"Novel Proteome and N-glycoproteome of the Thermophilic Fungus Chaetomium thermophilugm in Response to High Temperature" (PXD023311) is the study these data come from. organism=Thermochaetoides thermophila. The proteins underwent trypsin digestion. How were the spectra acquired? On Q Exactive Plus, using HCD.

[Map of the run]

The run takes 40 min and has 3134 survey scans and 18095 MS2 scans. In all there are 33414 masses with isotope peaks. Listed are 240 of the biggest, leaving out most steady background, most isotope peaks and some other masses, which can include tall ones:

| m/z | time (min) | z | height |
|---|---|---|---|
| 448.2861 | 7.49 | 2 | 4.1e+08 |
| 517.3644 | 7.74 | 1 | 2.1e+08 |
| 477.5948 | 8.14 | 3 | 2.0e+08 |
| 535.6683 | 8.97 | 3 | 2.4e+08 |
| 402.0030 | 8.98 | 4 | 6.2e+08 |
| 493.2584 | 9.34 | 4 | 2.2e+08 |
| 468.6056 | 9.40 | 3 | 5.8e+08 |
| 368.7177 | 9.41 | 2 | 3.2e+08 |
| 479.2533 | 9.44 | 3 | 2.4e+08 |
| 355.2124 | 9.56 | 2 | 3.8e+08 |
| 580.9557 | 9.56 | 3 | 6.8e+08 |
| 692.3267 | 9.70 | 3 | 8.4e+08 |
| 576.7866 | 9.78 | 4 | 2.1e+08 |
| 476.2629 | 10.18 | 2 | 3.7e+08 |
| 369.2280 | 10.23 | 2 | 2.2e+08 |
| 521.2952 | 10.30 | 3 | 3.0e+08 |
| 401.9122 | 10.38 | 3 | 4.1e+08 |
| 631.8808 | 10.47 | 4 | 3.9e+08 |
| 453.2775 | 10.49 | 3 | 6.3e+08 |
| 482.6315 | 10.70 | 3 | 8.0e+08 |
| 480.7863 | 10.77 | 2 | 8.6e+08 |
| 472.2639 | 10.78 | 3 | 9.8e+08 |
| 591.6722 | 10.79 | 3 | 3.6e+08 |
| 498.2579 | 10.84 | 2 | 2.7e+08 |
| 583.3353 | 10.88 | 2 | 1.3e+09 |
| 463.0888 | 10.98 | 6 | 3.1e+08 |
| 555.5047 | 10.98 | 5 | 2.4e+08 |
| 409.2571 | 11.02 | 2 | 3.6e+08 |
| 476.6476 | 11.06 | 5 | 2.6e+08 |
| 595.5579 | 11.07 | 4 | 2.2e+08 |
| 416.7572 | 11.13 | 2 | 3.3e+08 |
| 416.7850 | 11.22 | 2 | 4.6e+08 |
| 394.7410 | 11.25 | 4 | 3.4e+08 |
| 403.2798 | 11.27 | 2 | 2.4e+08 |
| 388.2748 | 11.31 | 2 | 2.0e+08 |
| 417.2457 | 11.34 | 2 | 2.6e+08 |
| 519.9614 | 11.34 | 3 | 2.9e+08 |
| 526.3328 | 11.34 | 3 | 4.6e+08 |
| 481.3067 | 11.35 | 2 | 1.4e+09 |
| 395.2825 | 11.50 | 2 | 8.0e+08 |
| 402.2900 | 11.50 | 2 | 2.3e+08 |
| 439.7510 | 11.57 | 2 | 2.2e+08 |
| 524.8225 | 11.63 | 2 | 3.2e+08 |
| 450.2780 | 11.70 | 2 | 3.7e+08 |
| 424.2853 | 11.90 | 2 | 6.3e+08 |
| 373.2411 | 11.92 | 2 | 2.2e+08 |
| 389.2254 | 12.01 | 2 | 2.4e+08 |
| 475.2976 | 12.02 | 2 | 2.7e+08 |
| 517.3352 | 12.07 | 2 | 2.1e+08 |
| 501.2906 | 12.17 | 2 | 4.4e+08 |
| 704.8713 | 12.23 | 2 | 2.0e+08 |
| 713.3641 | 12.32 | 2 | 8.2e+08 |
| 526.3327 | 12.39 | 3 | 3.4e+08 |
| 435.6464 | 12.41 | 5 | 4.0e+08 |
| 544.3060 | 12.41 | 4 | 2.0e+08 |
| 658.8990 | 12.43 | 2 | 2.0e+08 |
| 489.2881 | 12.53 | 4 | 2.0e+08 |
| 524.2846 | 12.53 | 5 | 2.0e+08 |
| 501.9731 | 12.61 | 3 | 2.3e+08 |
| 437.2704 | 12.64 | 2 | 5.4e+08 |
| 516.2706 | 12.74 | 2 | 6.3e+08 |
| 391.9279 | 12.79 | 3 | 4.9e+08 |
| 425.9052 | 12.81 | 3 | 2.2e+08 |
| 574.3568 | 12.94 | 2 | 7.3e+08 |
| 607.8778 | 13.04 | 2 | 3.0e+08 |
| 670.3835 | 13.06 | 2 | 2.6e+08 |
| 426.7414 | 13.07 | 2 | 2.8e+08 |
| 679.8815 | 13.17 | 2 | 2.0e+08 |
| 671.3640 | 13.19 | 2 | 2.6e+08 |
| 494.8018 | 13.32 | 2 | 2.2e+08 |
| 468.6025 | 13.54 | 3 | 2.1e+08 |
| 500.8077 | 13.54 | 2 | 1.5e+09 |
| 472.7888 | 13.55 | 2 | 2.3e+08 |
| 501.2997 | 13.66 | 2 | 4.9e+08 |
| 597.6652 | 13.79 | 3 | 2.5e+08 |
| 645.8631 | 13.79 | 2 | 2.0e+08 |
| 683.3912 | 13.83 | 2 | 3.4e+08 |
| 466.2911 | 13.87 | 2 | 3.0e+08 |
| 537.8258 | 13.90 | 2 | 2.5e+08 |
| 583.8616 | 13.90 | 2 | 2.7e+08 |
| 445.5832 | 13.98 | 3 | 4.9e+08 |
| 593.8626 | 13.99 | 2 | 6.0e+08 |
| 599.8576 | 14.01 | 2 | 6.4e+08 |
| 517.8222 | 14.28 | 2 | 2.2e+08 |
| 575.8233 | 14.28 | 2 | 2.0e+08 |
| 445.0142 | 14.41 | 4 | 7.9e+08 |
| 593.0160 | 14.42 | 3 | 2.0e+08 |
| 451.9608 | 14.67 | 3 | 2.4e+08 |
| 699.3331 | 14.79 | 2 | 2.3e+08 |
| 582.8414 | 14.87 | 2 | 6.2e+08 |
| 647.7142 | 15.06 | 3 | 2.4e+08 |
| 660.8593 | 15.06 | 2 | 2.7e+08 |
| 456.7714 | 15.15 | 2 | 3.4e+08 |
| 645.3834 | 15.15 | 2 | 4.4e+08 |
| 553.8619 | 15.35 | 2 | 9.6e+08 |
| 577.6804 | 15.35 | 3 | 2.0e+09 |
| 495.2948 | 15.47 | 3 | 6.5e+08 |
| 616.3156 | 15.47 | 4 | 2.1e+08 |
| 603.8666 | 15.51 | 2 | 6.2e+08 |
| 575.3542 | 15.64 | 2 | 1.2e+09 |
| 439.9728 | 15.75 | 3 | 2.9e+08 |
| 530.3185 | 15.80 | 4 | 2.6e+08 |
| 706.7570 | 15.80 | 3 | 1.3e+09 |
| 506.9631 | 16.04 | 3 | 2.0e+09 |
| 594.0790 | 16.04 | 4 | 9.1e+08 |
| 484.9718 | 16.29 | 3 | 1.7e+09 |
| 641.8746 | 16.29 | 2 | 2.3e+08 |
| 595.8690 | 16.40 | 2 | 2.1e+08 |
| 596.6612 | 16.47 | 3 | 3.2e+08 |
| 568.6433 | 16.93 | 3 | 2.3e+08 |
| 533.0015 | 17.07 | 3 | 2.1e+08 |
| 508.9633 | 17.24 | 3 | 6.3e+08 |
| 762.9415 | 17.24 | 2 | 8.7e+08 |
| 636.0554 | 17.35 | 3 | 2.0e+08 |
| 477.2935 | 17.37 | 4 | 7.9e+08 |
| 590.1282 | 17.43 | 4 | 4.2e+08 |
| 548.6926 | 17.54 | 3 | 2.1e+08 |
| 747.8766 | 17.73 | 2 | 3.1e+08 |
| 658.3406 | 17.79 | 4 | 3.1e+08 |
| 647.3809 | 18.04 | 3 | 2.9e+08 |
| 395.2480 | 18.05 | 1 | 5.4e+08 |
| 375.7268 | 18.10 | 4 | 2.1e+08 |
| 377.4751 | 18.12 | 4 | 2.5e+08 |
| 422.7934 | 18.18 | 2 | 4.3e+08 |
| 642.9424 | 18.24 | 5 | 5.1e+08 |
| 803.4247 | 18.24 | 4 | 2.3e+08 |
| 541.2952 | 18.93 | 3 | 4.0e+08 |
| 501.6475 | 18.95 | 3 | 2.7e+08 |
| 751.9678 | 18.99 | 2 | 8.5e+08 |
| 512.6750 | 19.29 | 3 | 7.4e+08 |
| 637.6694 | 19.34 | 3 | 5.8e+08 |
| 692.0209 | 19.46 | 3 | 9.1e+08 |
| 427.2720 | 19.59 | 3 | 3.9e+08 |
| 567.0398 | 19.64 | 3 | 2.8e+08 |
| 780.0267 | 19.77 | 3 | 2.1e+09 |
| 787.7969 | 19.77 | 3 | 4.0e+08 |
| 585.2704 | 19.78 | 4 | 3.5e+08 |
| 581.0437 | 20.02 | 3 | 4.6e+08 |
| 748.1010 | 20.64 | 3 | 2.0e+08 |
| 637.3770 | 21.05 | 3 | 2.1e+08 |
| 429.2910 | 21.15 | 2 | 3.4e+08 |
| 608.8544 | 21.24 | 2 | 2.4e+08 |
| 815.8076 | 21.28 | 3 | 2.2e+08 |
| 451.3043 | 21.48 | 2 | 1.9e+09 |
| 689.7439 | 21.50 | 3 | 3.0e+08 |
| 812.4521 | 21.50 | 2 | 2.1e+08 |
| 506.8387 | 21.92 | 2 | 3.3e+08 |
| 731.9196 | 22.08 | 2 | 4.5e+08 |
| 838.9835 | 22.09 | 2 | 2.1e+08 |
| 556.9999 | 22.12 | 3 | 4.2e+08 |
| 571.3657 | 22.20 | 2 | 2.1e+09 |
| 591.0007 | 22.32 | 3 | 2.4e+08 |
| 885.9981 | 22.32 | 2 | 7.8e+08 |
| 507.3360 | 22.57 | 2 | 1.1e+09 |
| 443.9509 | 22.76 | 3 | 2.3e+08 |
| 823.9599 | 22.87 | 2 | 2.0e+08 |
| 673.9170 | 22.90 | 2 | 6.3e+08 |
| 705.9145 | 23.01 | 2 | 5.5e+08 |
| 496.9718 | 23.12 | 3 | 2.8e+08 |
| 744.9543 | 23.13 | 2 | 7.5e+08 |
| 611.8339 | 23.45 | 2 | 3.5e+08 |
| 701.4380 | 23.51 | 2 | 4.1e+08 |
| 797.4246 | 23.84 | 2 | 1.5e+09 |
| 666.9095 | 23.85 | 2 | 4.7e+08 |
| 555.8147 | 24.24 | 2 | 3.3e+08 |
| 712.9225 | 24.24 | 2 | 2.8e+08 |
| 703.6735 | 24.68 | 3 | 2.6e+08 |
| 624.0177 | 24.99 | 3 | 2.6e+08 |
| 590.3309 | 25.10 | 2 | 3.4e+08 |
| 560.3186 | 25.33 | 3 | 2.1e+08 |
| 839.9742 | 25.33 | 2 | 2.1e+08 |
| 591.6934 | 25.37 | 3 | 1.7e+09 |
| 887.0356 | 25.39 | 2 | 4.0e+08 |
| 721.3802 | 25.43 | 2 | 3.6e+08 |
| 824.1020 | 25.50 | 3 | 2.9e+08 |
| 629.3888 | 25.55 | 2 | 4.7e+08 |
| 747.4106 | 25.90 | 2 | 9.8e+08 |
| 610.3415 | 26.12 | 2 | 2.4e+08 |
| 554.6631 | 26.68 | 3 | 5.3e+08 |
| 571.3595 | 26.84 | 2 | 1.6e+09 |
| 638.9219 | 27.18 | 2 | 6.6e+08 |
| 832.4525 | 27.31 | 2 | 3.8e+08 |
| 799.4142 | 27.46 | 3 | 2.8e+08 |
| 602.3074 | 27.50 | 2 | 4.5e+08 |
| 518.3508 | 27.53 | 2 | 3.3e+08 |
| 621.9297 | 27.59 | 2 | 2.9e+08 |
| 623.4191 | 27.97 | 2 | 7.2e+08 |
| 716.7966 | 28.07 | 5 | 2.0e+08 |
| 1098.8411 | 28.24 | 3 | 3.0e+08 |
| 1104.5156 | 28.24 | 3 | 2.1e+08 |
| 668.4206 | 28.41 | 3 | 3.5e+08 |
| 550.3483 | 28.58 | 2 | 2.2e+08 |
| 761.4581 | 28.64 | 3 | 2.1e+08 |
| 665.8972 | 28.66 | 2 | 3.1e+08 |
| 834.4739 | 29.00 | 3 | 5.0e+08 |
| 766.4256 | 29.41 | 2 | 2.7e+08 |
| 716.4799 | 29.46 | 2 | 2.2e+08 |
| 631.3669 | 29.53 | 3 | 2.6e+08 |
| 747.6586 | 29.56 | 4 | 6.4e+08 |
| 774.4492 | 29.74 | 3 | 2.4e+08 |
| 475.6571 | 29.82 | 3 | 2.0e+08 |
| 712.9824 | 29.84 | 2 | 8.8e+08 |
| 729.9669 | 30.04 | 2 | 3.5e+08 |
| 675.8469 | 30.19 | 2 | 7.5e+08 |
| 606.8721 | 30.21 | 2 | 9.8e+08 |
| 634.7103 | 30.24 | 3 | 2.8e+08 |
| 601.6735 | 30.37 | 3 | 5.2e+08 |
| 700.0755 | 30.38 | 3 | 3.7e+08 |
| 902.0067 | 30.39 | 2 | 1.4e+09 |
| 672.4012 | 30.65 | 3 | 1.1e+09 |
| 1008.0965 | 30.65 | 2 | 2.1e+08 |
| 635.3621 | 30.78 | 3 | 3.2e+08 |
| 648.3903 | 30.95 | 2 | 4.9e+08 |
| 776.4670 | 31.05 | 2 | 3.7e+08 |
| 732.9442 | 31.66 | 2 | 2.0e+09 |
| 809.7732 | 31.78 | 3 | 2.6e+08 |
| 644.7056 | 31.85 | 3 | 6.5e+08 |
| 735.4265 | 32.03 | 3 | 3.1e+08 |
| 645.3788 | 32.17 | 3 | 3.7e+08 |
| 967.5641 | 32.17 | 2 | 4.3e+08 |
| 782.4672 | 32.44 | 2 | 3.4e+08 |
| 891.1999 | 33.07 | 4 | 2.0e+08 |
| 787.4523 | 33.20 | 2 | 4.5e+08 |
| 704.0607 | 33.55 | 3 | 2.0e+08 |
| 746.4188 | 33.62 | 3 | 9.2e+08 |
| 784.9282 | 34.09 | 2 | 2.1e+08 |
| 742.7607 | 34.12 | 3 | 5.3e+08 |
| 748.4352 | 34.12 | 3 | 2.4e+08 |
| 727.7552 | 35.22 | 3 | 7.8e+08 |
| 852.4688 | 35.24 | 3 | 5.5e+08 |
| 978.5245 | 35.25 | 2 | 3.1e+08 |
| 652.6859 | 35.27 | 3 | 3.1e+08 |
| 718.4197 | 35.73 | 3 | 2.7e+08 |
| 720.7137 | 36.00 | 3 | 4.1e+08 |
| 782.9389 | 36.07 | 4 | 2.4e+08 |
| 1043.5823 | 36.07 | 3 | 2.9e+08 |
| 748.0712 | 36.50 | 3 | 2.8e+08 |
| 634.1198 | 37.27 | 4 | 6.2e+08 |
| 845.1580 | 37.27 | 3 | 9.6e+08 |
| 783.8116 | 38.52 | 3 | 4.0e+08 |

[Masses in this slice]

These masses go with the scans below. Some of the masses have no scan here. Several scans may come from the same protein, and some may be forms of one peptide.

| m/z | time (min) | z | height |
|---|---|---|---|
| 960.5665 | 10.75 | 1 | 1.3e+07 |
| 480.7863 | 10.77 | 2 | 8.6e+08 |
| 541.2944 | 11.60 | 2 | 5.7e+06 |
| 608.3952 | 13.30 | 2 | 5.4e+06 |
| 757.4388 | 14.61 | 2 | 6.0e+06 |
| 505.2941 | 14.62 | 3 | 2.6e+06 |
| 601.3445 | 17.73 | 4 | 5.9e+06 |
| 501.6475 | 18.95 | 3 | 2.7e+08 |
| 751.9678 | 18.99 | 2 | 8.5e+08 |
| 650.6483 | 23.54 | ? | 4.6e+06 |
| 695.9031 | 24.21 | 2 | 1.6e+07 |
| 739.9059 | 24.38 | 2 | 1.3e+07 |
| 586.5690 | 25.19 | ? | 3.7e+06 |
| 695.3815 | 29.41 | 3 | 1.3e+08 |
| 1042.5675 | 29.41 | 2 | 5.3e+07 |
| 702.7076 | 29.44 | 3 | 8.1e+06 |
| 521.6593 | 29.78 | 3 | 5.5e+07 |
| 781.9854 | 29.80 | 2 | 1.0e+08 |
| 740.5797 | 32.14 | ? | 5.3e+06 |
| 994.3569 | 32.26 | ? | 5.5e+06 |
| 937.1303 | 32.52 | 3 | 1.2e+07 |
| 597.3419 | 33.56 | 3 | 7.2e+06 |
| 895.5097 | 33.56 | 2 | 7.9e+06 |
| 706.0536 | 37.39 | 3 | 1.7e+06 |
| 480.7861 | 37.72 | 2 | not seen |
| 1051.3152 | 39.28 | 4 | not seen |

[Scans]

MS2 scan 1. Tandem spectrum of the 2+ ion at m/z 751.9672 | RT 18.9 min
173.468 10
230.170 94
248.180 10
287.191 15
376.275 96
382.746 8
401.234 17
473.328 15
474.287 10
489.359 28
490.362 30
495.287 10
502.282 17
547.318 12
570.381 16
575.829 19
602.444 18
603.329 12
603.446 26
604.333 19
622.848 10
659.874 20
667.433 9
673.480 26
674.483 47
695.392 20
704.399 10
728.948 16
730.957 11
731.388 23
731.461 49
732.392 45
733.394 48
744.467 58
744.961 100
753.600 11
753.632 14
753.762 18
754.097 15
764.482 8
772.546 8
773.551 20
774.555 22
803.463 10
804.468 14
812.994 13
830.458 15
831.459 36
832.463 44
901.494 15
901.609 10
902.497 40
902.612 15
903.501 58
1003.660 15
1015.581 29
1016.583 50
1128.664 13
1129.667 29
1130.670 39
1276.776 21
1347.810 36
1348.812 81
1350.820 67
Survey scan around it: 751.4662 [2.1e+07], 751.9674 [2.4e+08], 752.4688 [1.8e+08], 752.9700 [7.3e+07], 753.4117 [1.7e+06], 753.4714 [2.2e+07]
Peak identities: 376.275 is y1, 489.359 is y2, 602.444 is y3, 673.480 is y4, 772.546 is y5, 287.191 is b1, 401.234 is b2, 502.282 is b3, 603.329 is b4, 731.388 is b5, 830.458 is b6, 901.494 is b7, 474.287 is a3, 230.170 is tag ion
Assignment: [TMT6plex]-GNTTQVALIK[TMT6plex] - 0.99
Source protein: Putative 14-3-3 protein (CTHT_0054410, G0SBQ5, Chaetomium thermophilum)

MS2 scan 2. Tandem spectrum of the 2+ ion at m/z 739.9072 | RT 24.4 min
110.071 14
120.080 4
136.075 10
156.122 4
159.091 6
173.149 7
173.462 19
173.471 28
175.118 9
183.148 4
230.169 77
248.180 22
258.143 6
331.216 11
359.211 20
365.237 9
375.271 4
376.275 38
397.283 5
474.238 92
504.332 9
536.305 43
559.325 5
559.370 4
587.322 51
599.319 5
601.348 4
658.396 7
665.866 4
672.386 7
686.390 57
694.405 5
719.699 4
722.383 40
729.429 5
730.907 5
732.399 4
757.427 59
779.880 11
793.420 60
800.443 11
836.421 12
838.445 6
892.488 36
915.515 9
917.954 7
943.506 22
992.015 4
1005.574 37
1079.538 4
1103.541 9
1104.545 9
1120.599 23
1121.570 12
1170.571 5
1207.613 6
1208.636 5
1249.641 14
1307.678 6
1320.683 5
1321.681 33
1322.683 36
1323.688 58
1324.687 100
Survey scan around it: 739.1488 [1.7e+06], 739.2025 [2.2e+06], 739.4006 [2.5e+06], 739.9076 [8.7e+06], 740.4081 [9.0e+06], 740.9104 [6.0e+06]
Peak identities: 376.275 is y1, 536.305 is y2, 722.383 is y3, 793.420 is y4, 892.488 is y5, 1005.574 is y6, 1120.599 is y7, 359.211 is b1, 474.238 is b2, 587.322 is b3, 686.390 is b4, 757.427 is b5, 943.506 is b6, 1103.541 is b7, 331.216 is a1, 559.325 is a3, 658.396 is a4, 729.429 is a5, 915.515 is a6, 730.907 is precursor-H2O 2+, 159.091 is immonium W, 230.169 is tag ion, 1104.545 is b7 M+1
Assignment: [TMT6plex]-EDIVAWC[Carbamidomethyl]K[TMT6plex] - 0.99
Source protein: Aldo-keto reductase-like protein (CTHT_0071880, G0SFR8, Chaetomium thermophilum)

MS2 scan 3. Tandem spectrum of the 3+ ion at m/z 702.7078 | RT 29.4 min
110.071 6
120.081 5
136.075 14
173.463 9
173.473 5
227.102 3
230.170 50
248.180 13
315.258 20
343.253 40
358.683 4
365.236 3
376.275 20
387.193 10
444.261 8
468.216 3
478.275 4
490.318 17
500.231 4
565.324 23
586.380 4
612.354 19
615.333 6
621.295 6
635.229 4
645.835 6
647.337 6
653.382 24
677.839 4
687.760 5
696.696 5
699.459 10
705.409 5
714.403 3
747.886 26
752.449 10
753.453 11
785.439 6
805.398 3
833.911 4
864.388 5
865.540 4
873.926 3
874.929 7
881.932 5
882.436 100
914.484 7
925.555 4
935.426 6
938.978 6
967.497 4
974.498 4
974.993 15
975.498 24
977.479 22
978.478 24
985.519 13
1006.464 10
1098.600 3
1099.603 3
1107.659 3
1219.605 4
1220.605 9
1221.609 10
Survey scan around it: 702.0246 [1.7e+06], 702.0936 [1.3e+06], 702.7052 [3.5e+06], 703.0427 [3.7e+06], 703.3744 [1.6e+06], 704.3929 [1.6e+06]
Peak identities: 376.275 is y1, 490.318 is y2, 653.382 is y3, 752.449 is y4, 865.540 is y5, 565.324 is y7 2+, 747.886 is y10 2+, 805.398 is y11 2+, 833.911 is y12 2+, 882.436 is y13 2+, 343.253 is b1, 612.354 is b4, 977.479 is b7, 873.926 is y13-NH3 2+, 315.258 is a1, 635.229 is internal PGDYSD, 136.075 is immonium Y, 230.170 is tag ion, 978.478 is b7 M+1
Assignment: [TMT6plex]-LPGDYSDIEIVYNK[TMT6plex] with a sodium ion in place of a proton (+21.982 Da); the site is not settled - 0.90
Source protein: ATP synthase subunit gamma (CTHT_0057740, G0SCM3, Chaetomium thermophilum)

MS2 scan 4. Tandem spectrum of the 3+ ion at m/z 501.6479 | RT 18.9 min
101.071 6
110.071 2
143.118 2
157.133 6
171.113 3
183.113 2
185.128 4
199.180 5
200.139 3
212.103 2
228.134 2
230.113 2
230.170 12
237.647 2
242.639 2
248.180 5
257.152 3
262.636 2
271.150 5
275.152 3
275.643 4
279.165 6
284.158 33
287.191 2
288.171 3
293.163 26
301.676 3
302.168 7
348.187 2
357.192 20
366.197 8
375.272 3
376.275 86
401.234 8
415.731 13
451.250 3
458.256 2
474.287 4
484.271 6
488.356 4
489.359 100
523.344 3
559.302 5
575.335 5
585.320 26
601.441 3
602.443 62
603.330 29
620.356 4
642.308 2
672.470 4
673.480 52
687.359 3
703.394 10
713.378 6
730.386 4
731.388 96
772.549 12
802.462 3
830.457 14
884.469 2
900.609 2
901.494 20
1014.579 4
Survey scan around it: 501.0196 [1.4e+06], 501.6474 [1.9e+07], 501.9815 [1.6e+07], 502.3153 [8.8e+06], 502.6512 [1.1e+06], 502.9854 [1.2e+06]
The same neutral mass as scan 1, in a different charge state and at about the same time. Shared peaks include scan 1's b5, b6, b7, y1, y2, y3, y4 and y5.
Peak identities: 376.275 is y1, 489.359 is y2, 602.443 is y3, 673.480 is y4, 772.549 is y5, 900.609 is y6, 287.191 is b1, 401.234 is b2, 603.330 is b4, 731.388 is b5, 830.457 is b6, 901.494 is b7, 1014.579 is b8, 484.271 is b3-H2O, 585.320 is b4-H2O, 713.378 is b5-H2O, 884.469 is b7-NH3, 474.287 is a3, 575.335 is a4, 703.394 is a5, 802.462 is a6, 143.118 is internal VA-CO, 157.133 is internal AL-CO, 171.113 is internal VA, 185.128 is internal AL, 200.139 is internal QV-CO, 212.103 is internal TQ-H2O, 228.134 is internal QV, 230.113 is internal TQ, 101.071 is immonium Q, 230.170 is tag ion
Assignment: [TMT6plex]-GNTTQVALIK[TMT6plex] - 0.99
Source protein: Putative 14-3-3 protein (CTHT_0054410, G0SBQ5, Chaetomium thermophilum)

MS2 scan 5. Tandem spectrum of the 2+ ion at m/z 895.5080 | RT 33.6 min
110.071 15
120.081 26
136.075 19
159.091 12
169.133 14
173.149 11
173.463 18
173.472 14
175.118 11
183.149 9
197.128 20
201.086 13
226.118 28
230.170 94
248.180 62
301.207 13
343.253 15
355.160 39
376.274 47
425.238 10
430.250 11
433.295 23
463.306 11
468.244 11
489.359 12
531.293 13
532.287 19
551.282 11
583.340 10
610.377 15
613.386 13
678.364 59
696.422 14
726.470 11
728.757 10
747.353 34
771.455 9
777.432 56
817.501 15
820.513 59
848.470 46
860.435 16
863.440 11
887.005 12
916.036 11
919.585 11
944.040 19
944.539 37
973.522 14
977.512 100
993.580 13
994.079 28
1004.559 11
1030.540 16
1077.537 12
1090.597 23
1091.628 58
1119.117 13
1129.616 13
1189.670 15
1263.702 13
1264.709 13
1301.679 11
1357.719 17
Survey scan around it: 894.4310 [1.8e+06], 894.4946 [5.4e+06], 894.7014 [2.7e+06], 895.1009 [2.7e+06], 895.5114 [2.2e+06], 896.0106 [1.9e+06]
Peak identities: 376.274 is y1, 817.501 is y5, 343.253 is b1, 747.353 is b4, 860.435 is b5, 973.522 is b6, 1030.540 is b7, 1129.616 is b8, 531.293 is y2-NH3, 230.170 is tag ion
Assignment: [TMT6plex]-IC[Carbamidomethyl]EDILGVLD[Carbamidomethyl]K[TMT6plex] - 0.40
Source protein: Putative 14-3-3 protein (CTHT_0054410, G0SBQ5, Chaetomium thermophilum), if the peptide is right

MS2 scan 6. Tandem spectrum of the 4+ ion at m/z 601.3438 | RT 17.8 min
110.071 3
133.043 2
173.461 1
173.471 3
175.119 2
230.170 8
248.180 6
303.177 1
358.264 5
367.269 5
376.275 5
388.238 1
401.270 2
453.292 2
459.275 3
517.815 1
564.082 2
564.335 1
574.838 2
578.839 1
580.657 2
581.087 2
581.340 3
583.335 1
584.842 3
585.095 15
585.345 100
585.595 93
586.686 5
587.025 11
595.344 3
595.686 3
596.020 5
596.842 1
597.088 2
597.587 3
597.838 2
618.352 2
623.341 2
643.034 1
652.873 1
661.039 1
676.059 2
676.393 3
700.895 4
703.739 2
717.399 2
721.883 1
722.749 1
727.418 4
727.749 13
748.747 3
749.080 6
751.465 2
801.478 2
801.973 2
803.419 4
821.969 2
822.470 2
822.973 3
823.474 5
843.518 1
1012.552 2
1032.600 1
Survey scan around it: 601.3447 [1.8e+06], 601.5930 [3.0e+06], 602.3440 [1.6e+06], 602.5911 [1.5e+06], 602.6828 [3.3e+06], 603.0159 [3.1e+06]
Peak identities: none made
Assignment: no confident match

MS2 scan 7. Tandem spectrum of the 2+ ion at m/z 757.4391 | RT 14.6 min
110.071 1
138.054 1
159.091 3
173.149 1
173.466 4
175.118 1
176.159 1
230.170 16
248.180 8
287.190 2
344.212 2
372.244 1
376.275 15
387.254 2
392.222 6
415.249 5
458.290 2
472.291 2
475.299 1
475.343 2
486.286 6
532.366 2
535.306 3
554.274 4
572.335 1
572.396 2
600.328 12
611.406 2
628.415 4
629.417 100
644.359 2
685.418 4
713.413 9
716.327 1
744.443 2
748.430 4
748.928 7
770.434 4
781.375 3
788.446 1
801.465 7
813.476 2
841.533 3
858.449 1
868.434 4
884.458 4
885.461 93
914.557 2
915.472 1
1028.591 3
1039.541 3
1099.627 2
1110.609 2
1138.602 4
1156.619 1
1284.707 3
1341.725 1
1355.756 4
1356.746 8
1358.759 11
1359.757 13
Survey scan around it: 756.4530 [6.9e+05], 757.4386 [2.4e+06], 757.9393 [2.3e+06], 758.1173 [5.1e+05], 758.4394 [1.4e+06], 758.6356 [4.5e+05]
Peak identities: 376.275 is y1, 475.343 is y2, 532.366 is y3, 629.417 is y4, 744.443 is y5, 801.465 is y6, 914.557 is y7, 1028.591 is y8, 1099.627 is y9, 287.190 is b1, 344.212 is b2, 415.249 is b3, 486.286 is b4, 600.328 is b5, 713.413 is b6, 770.434 is b7, 885.461 is b8, 1039.541 is b10, 1138.602 is b11, 611.406 is y4-H2O, 868.434 is b8-NH3, 387.254 is a3, 458.290 is a4, 572.335 is a5, 685.418 is a6, 1110.609 is a11, 748.430 is precursor-H2O 2+, 748.928 is precursor-NH3 2+, 230.170 is tag ion
Assignment: [TMT6plex]-GGAANIGDPGVK[TMT6plex] - 0.99
Source protein: Uncharacterized protein (CTHT_0057380, G0SCI7, Chaetomium thermophilum)

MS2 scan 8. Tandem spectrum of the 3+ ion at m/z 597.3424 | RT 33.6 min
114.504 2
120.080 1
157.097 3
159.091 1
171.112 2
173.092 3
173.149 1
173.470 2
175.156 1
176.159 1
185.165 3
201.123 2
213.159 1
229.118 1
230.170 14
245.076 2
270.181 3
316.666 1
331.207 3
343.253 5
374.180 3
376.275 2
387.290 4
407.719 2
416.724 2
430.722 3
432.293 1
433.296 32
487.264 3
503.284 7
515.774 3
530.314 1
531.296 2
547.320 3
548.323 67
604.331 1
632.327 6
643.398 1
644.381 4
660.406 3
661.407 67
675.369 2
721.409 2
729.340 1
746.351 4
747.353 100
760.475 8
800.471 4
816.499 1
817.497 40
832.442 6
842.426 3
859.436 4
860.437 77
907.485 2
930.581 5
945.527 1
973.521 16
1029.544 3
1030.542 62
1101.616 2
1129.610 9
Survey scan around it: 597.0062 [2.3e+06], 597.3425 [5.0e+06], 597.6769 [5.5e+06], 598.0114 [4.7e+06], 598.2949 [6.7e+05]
Peak identities: 376.275 is y1, 548.323 is y2, 661.407 is y3, 331.207 is y3 2+, 760.475 is y4, 817.497 is y5, 930.581 is y6, 343.253 is b1, 503.284 is b2, 632.327 is b3, 747.353 is b4, 860.437 is b5, 973.521 is b6, 1030.542 is b7, 1129.610 is b8, 530.314 is y2-H2O, 531.296 is y2-NH3, 643.398 is y3-H2O, 800.471 is y5-NH3, 729.340 is b4-H2O, 842.426 is b5-H2O, 604.331 is a3, 832.442 is a5, 945.527 is a6, 1101.616 is a8, 157.097 is internal GV, 171.112 is internal LG, 185.165 is internal VL-CO, 201.123 is internal DI-CO, 213.159 is internal VL, 229.118 is internal DI, 245.076 is internal ED, 270.181 is internal LGV, 230.170 is tag ion
Assignment: [TMT6plex]-IC[Carbamidomethyl]EDILGVLD[Carbamidomethyl]K[TMT6plex] - 0.90
Source protein: Putative 14-3-3 protein (CTHT_0054410, G0SBQ5, Chaetomium thermophilum)

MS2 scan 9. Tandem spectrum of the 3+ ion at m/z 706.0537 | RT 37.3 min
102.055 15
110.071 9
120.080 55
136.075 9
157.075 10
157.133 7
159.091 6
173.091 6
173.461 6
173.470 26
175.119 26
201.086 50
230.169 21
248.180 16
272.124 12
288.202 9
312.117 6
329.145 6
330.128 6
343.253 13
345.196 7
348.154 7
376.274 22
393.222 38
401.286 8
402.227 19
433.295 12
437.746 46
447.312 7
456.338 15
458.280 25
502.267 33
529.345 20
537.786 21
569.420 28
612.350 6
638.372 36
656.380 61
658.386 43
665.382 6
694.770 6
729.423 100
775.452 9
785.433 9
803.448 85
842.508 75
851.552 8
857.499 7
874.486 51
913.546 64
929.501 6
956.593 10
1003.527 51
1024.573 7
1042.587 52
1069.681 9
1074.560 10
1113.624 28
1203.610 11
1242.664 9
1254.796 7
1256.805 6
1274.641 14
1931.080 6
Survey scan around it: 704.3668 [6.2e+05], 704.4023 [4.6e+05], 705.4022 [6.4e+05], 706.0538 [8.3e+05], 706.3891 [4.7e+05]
Peak identities: 175.119 is y1, 288.202 is y2, 401.286 is y3, 529.345 is y4, 658.386 is y5, 729.423 is y6, 842.508 is y7, 913.546 is y8, 1042.587 is y9, 1113.624 is y10, 1242.664 is y11, 345.196 is b1, 458.280 is b2, 656.380 is b4, 803.448 is b5, 874.486 is b6, 1003.527 is b7, 1074.560 is b8, 1203.610 is b9, 1274.641 is b10, 1024.573 is y9-H2O, 638.372 is b4-H2O, 785.433 is b5-H2O, 775.452 is a5, 173.091 is internal AE-CO, 201.086 is internal AE, 272.124 is internal AEA, 312.117 is internal EAQ[Deamidated]-H2O, 329.145 is internal AEQ, 330.128 is internal EAQ[Deamidated], 348.154 is internal FAE, 102.055 is immonium E, 120.080 is immonium F, 230.169 is tag ion
Assignment: [TMT6plex]-DLPTFAEAQ[Deamidated]AIAEQIIR - 0.99
Source protein: ATP synthase subunit gamma (CTHT_0057740, G0SCM3, Chaetomium thermophilum)

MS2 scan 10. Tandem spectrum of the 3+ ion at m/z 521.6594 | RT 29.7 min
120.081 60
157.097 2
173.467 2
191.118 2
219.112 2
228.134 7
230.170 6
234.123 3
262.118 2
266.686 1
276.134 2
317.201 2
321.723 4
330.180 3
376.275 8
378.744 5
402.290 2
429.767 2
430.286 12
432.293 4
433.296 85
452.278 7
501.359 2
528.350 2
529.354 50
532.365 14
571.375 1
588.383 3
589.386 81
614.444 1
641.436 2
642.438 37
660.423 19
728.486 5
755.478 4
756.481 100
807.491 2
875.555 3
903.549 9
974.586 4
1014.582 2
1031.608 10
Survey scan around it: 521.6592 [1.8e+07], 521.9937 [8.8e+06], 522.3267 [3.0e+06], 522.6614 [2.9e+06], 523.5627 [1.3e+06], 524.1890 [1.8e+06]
Peak identities: 376.275 is y1, 433.296 is y2, 532.365 is y3, 266.686 is y3 2+, 589.386 is y4, 660.423 is y5, 807.491 is y6, 317.201 is b1, 430.286 is b2, 529.354 is b3, 642.438 is b4, 756.481 is b5, 903.549 is b6, 974.586 is b7, 1031.608 is b8, 571.375 is y4-H2O, 1014.582 is b8-NH3, 402.290 is a2, 501.359 is a3, 614.444 is a4, 728.486 is a5, 875.555 is a6, 157.097 is internal GV, 191.118 is internal FA-CO, 219.112 is internal FA, 228.134 is internal LN, 234.123 is internal NF-CO, 262.118 is internal NF, 276.134 is internal FAG, 120.081 is immonium F, 230.170 is tag ion
Assignment: [TMT6plex]-SIVLNFAGVGK[TMT6plex] - 0.99
Source protein: ATP synthase subunit gamma (CTHT_0057740, G0SCM3, Chaetomium thermophilum)

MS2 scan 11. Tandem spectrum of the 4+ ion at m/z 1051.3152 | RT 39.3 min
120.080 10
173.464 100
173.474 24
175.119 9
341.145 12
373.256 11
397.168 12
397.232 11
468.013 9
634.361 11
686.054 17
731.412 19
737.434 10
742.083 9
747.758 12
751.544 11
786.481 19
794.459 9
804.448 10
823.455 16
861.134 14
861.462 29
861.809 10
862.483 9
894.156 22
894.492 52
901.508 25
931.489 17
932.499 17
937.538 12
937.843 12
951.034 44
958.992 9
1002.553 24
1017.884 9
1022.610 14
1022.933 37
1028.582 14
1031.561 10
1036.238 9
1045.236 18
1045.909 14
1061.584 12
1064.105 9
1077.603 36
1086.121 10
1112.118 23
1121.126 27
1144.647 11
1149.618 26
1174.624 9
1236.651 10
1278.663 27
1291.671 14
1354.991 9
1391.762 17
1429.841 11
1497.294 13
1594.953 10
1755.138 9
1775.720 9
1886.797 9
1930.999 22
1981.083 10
Peak identities: none made
Assignment: unknown

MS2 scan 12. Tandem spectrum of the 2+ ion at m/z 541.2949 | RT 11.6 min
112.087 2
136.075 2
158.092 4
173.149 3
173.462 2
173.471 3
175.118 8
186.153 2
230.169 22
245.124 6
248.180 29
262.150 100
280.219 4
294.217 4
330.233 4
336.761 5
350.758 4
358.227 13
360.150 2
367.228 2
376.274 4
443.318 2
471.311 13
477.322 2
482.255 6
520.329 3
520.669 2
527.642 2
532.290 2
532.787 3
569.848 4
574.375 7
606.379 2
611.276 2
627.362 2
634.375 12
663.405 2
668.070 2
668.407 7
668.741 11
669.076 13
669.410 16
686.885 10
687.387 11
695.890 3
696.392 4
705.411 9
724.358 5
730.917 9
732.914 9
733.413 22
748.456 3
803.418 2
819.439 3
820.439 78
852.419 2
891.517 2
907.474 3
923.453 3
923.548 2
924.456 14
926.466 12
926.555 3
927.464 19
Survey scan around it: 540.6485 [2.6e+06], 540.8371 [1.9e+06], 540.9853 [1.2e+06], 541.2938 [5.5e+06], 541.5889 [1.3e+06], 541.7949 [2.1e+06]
Peak identities: 175.118 is y1, 262.150 is y2, 611.276 is y5, 724.358 is y6, 358.227 is b1, 471.311 is b2, 634.375 is b3, 705.411 is b4, 820.439 is b5, 907.474 is b6, 158.092 is y1-NH3, 245.124 is y2-NH3, 360.150 is y3-NH3, 803.418 is b5-NH3, 330.233 is a1, 443.318 is a2, 606.379 is a3, 532.290 is precursor-H2O 2+, 112.087 is immonium R-NH3, 136.075 is immonium Y, 230.169 is tag ion, 532.787 is precursor-H2O 2+ M+1
Assignment: [TMT6plex]-QLYADSR - 0.99
Source protein: Hmp-phosphate kinase (HMP-P kinase)-like protein (CTHT_0071360, G0SFM3, Chaetomium thermophilum)

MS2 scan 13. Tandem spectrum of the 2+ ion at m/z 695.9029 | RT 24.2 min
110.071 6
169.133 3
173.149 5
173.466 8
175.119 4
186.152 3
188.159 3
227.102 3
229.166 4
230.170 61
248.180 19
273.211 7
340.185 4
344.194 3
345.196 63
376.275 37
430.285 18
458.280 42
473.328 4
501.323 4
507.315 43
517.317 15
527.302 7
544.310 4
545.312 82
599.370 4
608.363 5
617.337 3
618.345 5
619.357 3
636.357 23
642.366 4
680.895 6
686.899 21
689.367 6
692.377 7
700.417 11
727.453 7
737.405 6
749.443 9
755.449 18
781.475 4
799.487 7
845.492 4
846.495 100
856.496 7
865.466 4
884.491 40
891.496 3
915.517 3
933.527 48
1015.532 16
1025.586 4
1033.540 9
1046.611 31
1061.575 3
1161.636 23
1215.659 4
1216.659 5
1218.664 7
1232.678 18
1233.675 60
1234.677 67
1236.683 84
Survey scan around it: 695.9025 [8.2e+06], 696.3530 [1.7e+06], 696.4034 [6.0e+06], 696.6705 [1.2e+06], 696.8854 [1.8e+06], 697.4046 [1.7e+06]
Peak identities: 376.275 is y1, 507.315 is y2, 636.357 is y3, 749.443 is y4, 846.495 is y5, 933.527 is y6, 1046.611 is y7, 345.196 is b1, 458.280 is b2, 545.312 is b3, 642.366 is b4, 755.449 is b5, 884.491 is b6, 1015.532 is b7, 618.345 is y3-H2O, 915.517 is y6-H2O, 527.302 is b3-H2O, 430.285 is a2, 517.317 is a3, 727.453 is a5, 856.496 is a6, 686.899 is precursor-H2O 2+, 340.185 is internal PLE, 230.170 is tag ion
Assignment: [TMT6plex]-DLSPLEMK[TMT6plex] - 0.99
Source protein: Uncharacterized protein (CTHT_0052210, G0SDL5, Chaetomium thermophilum)

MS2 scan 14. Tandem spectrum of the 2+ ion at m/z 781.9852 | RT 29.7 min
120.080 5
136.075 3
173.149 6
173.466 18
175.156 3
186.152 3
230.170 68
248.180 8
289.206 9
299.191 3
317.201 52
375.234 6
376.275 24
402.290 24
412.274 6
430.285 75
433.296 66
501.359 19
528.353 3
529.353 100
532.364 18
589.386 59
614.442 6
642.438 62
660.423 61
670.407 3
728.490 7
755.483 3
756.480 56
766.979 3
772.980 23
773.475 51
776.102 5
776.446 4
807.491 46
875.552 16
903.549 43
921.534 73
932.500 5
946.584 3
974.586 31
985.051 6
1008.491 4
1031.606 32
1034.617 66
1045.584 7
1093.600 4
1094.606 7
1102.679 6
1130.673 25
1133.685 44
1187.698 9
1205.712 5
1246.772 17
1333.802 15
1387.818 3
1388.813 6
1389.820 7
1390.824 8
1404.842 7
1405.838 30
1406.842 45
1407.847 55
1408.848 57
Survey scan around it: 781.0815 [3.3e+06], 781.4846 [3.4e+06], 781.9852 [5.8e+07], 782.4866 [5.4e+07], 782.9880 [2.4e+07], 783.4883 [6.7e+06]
The same neutral mass as scan 10, at another charge and at about the same time. Shared peaks include that scan's b7, b8, y1, y2, y3, y4, y5 and y6.
Peak identities: 376.275 is y1, 433.296 is y2, 532.364 is y3, 589.386 is y4, 660.423 is y5, 807.491 is y6, 921.534 is y7, 1034.617 is y8, 1133.685 is y9, 1246.772 is y10, 317.201 is b1, 430.285 is b2, 529.353 is b3, 642.438 is b4, 756.480 is b5, 903.549 is b6, 974.586 is b7, 1031.606 is b8, 1130.673 is b9, 1187.698 is b10, 412.274 is b2-H2O, 289.206 is a1, 402.290 is a2, 501.359 is a3, 614.442 is a4, 728.490 is a5, 875.552 is a6, 946.584 is a7, 1102.679 is a9, 772.980 is precursor-H2O 2+, 773.475 is precursor-NH3 2+, 120.080 is immonium F, 230.170 is tag ion
Assignment: [TMT6plex]-SIVLNFAGVGK[TMT6plex] - 0.99
Source protein: ATP synthase subunit gamma (CTHT_0057740, G0SCM3, Chaetomium thermophilum)

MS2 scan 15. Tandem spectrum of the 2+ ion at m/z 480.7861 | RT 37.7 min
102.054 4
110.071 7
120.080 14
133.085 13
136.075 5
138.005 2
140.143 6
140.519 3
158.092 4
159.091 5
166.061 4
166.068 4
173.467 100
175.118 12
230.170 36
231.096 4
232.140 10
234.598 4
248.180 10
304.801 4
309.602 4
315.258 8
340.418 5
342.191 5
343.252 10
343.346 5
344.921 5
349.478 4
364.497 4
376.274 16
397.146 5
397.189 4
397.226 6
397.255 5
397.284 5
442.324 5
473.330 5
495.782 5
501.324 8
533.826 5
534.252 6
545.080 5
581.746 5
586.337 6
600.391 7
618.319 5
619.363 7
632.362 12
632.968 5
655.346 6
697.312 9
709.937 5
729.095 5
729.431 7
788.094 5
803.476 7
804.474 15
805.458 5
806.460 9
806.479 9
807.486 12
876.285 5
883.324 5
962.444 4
Peak identities: 175.118 is y1, 232.140 is y2, 618.319 is y6, 343.252 is b1, 442.324 is b2, 600.391 is b4, 729.431 is b5, 158.092 is y1-NH3, 315.258 is a1, 102.054 is immonium E, 230.170 is tag ion
Assignment: [TMT6plex]-IVASEGR - 0.85
Source protein: Putative 14-3-3 protein (CTHT_0054410, G0SBQ5, Chaetomium thermophilum)

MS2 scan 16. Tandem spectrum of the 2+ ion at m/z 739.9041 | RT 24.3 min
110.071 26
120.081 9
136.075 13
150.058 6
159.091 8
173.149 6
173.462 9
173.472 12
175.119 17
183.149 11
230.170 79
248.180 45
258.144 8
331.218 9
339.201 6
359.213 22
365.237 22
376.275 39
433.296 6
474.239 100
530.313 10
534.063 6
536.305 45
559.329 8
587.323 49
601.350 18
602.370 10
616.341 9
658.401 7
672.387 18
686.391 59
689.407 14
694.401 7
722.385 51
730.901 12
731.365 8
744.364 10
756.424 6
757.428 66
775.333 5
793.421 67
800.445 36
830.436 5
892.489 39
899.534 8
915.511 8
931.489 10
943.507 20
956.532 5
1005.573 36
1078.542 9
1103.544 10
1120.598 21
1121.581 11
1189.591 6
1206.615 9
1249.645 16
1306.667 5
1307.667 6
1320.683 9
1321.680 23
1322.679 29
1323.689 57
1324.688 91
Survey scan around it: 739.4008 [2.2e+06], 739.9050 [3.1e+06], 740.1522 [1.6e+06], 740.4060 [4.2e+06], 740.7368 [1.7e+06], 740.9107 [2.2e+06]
The same precursor as scan 2 and at about the same time. The peaks in common include that scan's b7, y1, y2, y3, y4, y5, y6 and y7.
Peak identities: 376.275 is y1, 536.305 is y2, 722.385 is y3, 793.421 is y4, 892.489 is y5, 1005.573 is y6, 1120.598 is y7, 359.213 is b1, 474.239 is b2, 587.323 is b3, 686.391 is b4, 757.428 is b5, 943.507 is b6, 1103.544 is b7, 331.218 is a1, 559.329 is a3, 915.511 is a6, 730.901 is precursor-H2O 2+, 159.091 is immonium W, 230.170 is tag ion
Assignment: [TMT6plex]-EDIVAWC[Carbamidomethyl]K[TMT6plex] - 0.99
Source protein: Aldo-keto reductase-like protein (CTHT_0071880, G0SFR8, Chaetomium thermophilum)

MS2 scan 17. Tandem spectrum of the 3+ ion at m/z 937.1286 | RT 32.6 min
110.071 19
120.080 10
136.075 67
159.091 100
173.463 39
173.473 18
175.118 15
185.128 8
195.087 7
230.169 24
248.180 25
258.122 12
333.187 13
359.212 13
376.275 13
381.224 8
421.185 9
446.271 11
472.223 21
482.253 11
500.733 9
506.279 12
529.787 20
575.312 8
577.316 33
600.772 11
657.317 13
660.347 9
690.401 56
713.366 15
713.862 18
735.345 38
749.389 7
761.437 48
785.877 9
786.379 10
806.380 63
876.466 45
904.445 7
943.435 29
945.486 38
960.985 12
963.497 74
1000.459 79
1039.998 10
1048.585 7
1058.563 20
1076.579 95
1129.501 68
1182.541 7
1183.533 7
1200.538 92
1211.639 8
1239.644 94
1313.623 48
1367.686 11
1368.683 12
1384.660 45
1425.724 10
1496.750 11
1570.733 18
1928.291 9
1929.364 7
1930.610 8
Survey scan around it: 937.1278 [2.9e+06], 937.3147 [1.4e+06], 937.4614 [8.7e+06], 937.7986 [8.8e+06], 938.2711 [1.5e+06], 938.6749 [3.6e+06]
Peak identities: 175.118 is y1, 333.187 is y3, 446.271 is y4, 575.312 is y5, 735.345 is y6, 806.380 is y7, 943.435 is y8, 472.223 is y8 2+, 1000.459 is y9, 500.733 is y9 2+, 1129.501 is y10, 1200.538 is y11, 600.772 is y11 2+, 1313.623 is y12, 657.317 is y12 2+, 1384.660 is y13, 1570.733 is y14, 785.877 is y14 2+, 359.212 is b1, 506.279 is b2, 577.316 is b3, 690.401 is b4, 761.437 is b5, 876.466 is b6, 963.497 is b7, 1076.579 is b8, 1239.644 is b9, 1425.724 is b10, 1496.750 is b11, 945.486 is b7-H2O, 1058.563 is b8-H2O, 1048.585 is a8, 1211.639 is a9, 185.128 is internal AL, 195.087 is internal GH, 258.122 is internal WA, 421.185 is internal YWA, 110.071 is immonium H, 120.080 is immonium F, 136.075 is immonium Y, 159.091 is immonium W, 230.169 is tag ion, 786.379 is y14 2+ M+1
Assignment: [TMT6plex]-EFALAN[Deamidated]SLYWALAEGHAC[Carbamidomethyl]EISAR - 0.99
Source protein: ATP synthase subunit gamma (CTHT_0057740, G0SCM3, Chaetomium thermophilum)

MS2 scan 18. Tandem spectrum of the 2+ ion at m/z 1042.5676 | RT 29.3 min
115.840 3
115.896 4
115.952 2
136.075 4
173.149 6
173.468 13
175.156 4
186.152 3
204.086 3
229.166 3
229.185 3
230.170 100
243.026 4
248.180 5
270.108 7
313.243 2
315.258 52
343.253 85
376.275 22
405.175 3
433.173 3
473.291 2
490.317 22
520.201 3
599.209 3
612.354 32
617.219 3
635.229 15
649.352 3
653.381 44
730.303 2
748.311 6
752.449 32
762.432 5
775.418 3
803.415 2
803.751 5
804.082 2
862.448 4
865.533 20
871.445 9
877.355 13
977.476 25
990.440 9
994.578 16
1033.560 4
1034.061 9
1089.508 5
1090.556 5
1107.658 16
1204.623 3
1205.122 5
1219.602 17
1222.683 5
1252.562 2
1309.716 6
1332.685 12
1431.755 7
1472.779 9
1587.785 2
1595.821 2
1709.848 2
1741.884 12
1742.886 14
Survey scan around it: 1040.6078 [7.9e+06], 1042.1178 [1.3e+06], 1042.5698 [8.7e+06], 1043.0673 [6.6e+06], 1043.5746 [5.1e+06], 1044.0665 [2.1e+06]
Compared with scan 3, the neutral mass is about 21.98 Da lighter. Shared peaks include that scan's b1, b4, b7, y1, y2, y3, y4 and y5. Moved by the same mass, divided by the ion's charge: that scan's y13 2+ to 871.445.
Peak identities: 376.275 is y1, 490.317 is y2, 653.381 is y3, 752.449 is y4, 865.533 is y5, 994.578 is y6, 1107.658 is y7, 1222.683 is y8, 1309.716 is y9, 1472.779 is y10, 1741.884 is y13, 871.445 is y13 2+, 343.253 is b1, 612.354 is b4, 775.418 is b5, 862.448 is b6, 977.476 is b7, 1090.556 is b8, 1219.602 is b9, 1332.685 is b10, 1431.755 is b11, 473.291 is y2-NH3, 315.258 is a1, 1033.560 is precursor-H2O 2+, 1034.061 is precursor-NH3 2+, 270.108 is internal PGD, 433.173 is internal PGDY, 520.201 is internal PGDYS, 635.229 is internal PGDYSD, 136.075 is immonium Y, 230.170 is tag ion, 1742.886 is y13 M+1
Assignment: [TMT6plex]-LPGDYSDIEIVYNK[TMT6plex] - 0.99
Source protein: ATP synthase subunit gamma (CTHT_0057740, G0SCM3, Chaetomium thermophilum)

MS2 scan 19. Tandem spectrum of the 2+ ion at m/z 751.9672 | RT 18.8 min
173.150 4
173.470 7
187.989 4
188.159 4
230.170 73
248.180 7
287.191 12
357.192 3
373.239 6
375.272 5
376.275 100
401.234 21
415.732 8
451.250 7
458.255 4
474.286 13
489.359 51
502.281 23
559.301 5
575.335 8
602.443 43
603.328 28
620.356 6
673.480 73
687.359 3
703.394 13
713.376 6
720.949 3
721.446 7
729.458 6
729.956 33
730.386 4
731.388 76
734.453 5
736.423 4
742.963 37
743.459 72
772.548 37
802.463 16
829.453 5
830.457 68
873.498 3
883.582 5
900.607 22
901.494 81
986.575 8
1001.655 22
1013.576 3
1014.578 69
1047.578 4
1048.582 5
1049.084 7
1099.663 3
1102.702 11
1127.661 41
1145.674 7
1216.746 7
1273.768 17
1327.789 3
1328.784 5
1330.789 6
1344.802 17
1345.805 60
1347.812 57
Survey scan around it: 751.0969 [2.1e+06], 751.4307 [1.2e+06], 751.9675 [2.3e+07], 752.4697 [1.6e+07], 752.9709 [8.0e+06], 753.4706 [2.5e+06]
Same precursor as scan 1 and at about the same time. Recurring here: scan 1's b5, b6, b7, y1, y2, y3, y4 and y5.
Peak identities: 376.275 is y1, 489.359 is y2, 602.443 is y3, 673.480 is y4, 772.548 is y5, 900.607 is y6, 1001.655 is y7, 1102.702 is y8, 1216.746 is y9, 287.191 is b1, 401.234 is b2, 502.281 is b3, 603.328 is b4, 731.388 is b5, 830.457 is b6, 901.494 is b7, 1014.578 is b8, 1127.661 is b9, 883.582 is y6-NH3, 713.376 is b5-H2O, 373.239 is a2, 474.286 is a3, 575.335 is a4, 703.394 is a5, 802.463 is a6, 873.498 is a7, 986.575 is a8, 1099.663 is a9, 742.963 is precursor-H2O 2+, 743.459 is precursor-NH3 2+, 230.170 is tag ion
Assignment: [TMT6plex]-GNTTQVALIK[TMT6plex] - 0.99
Source protein: Putative 14-3-3 protein (CTHT_0054410, G0SBQ5, Chaetomium thermophilum)

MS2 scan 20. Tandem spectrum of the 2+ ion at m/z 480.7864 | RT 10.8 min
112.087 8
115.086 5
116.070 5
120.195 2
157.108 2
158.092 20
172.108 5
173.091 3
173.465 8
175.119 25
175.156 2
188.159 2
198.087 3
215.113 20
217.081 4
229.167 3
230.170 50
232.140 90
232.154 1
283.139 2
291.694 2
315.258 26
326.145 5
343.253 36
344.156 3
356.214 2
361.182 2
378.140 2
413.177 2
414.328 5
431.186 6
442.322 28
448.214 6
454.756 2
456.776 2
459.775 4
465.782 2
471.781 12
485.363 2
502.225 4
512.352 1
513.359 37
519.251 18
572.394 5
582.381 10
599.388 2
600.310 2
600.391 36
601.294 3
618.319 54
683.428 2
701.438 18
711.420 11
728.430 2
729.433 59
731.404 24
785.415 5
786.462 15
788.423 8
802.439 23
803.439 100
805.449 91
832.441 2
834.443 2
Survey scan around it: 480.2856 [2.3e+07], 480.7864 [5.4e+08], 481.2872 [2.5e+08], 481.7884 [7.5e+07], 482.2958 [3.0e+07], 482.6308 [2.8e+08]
Same precursor as scan 15, but 27 min earlier. The peaks in common include that scan's b1, b2, b4, b5, y1, y2 and y6.
Peak identities: 175.119 is y1, 232.140 is y2, 361.182 is y3, 448.214 is y4, 519.251 is y5, 618.319 is y6, 343.253 is b1, 442.322 is b2, 513.359 is b3, 600.391 is b4, 729.433 is b5, 786.462 is b6, 157.108 is y1-H2O, 158.092 is y1-NH3, 215.113 is y2-NH3, 344.156 is y3-NH3, 431.186 is y4-NH3, 502.225 is y5-NH3, 600.310 is y6-H2O, 601.294 is y6-NH3, 582.381 is b4-H2O, 711.420 is b5-H2O, 315.258 is a1, 414.328 is a2, 485.363 is a3, 572.394 is a4, 701.438 is a5, 471.781 is precursor-H2O 2+, 217.081 is internal SE, 112.087 is immonium R-NH3, 230.170 is tag ion
Assignment: [TMT6plex]-IVASEGR - 0.99
Source protein: Putative 14-3-3 protein (CTHT_0054410, G0SBQ5, Chaetomium thermophilum)

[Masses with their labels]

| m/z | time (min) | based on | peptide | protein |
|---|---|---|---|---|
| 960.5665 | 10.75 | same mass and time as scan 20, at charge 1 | [TMT6plex]-IVASEGR | Putative 14-3-3 protein (G0SBQ5) |
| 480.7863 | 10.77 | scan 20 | [TMT6plex]-IVASEGR | Putative 14-3-3 protein (G0SBQ5) |
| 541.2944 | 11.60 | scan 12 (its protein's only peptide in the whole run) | [TMT6plex]-QLYADSR | Hmp-phosphate kinase (HMP-P kinase)-like protein (G0SFM3) (rests on one peptide) |
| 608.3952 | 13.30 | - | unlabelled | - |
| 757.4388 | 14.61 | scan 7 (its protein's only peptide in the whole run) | [TMT6plex]-GGAANIGDPGVK[TMT6plex] | Uncharacterized protein (G0SCI7) (rests on one peptide) |
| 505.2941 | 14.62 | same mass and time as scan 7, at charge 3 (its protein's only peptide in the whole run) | [TMT6plex]-GGAANIGDPGVK[TMT6plex] | Uncharacterized protein (G0SCI7) (rests on one peptide) |
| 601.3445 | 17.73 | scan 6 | unlabelled | - |
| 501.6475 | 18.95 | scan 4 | [TMT6plex]-GNTTQVALIK[TMT6plex] | Putative 14-3-3 protein (G0SBQ5) |
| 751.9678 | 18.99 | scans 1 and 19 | [TMT6plex]-GNTTQVALIK[TMT6plex] | Putative 14-3-3 protein (G0SBQ5) |
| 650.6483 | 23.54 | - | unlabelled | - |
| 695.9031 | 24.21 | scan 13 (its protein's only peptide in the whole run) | [TMT6plex]-DLSPLEMK[TMT6plex] | Uncharacterized protein (G0SDL5) (rests on one peptide) |
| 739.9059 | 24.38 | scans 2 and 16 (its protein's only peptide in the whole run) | [TMT6plex]-EDIVAWC[Carbamidomethyl]K[TMT6plex] | Aldo-keto reductase-like protein (G0SFR8) (rests on one peptide) |
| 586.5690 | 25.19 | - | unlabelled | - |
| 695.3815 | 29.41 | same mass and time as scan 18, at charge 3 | [TMT6plex]-LPGDYSDIEIVYNK[TMT6plex] | ATP synthase subunit gamma (G0SCM3) |
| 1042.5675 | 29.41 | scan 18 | [TMT6plex]-LPGDYSDIEIVYNK[TMT6plex] | ATP synthase subunit gamma (G0SCM3) |
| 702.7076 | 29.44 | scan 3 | [TMT6plex]-LPGDYSDIEIVYNK[TMT6plex] with a sodium ion in place of a proton (+21.982 Da); the site is not settled | ATP synthase subunit gamma (G0SCM3) |
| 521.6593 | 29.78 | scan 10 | [TMT6plex]-SIVLNFAGVGK[TMT6plex] | ATP synthase subunit gamma (G0SCM3) |
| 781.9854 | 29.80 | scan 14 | [TMT6plex]-SIVLNFAGVGK[TMT6plex] | ATP synthase subunit gamma (G0SCM3) |
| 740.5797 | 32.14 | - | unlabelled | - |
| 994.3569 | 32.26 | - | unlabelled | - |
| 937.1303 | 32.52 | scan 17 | [TMT6plex]-EFALAN[Deamidated]SLYWALAEGHAC[Carbamidomethyl]EISAR | ATP synthase subunit gamma (G0SCM3) |
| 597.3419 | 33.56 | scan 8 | [TMT6plex]-IC[Carbamidomethyl]EDILGVLD[Carbamidomethyl]K[TMT6plex] | Putative 14-3-3 protein (G0SBQ5) |
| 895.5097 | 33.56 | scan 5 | [TMT6plex]-IC[Carbamidomethyl]EDILGVLD[Carbamidomethyl]K[TMT6plex] (only a guess) | Putative 14-3-3 protein (G0SBQ5), if the peptide is right |
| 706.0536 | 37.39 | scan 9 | [TMT6plex]-DLPTFAEAQ[Deamidated]AIAEQIIR | ATP synthase subunit gamma (G0SCM3) |
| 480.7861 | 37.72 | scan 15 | [TMT6plex]-IVASEGR | Putative 14-3-3 protein (G0SBQ5) |
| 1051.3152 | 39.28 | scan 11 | unlabelled | - |

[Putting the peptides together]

- Scans 1, 4, 8, 15, 19 and 20: 3 peptides of Putative 14-3-3 protein (CTHT_0054410, G0SBQ5, Chaetomium thermophilum). These scans cover residues 7-13, 52-61 and 74-84 of its 240 residues. Scan 5 may belong here too.
- Scans 3, 9, 10, 14, 17 and 18: 4 peptides of ATP synthase subunit gamma (CTHT_0057740, G0SCM3, Chaetomium thermophilum). These scans cover residues 147-188 and 229-251 of its 298 residues.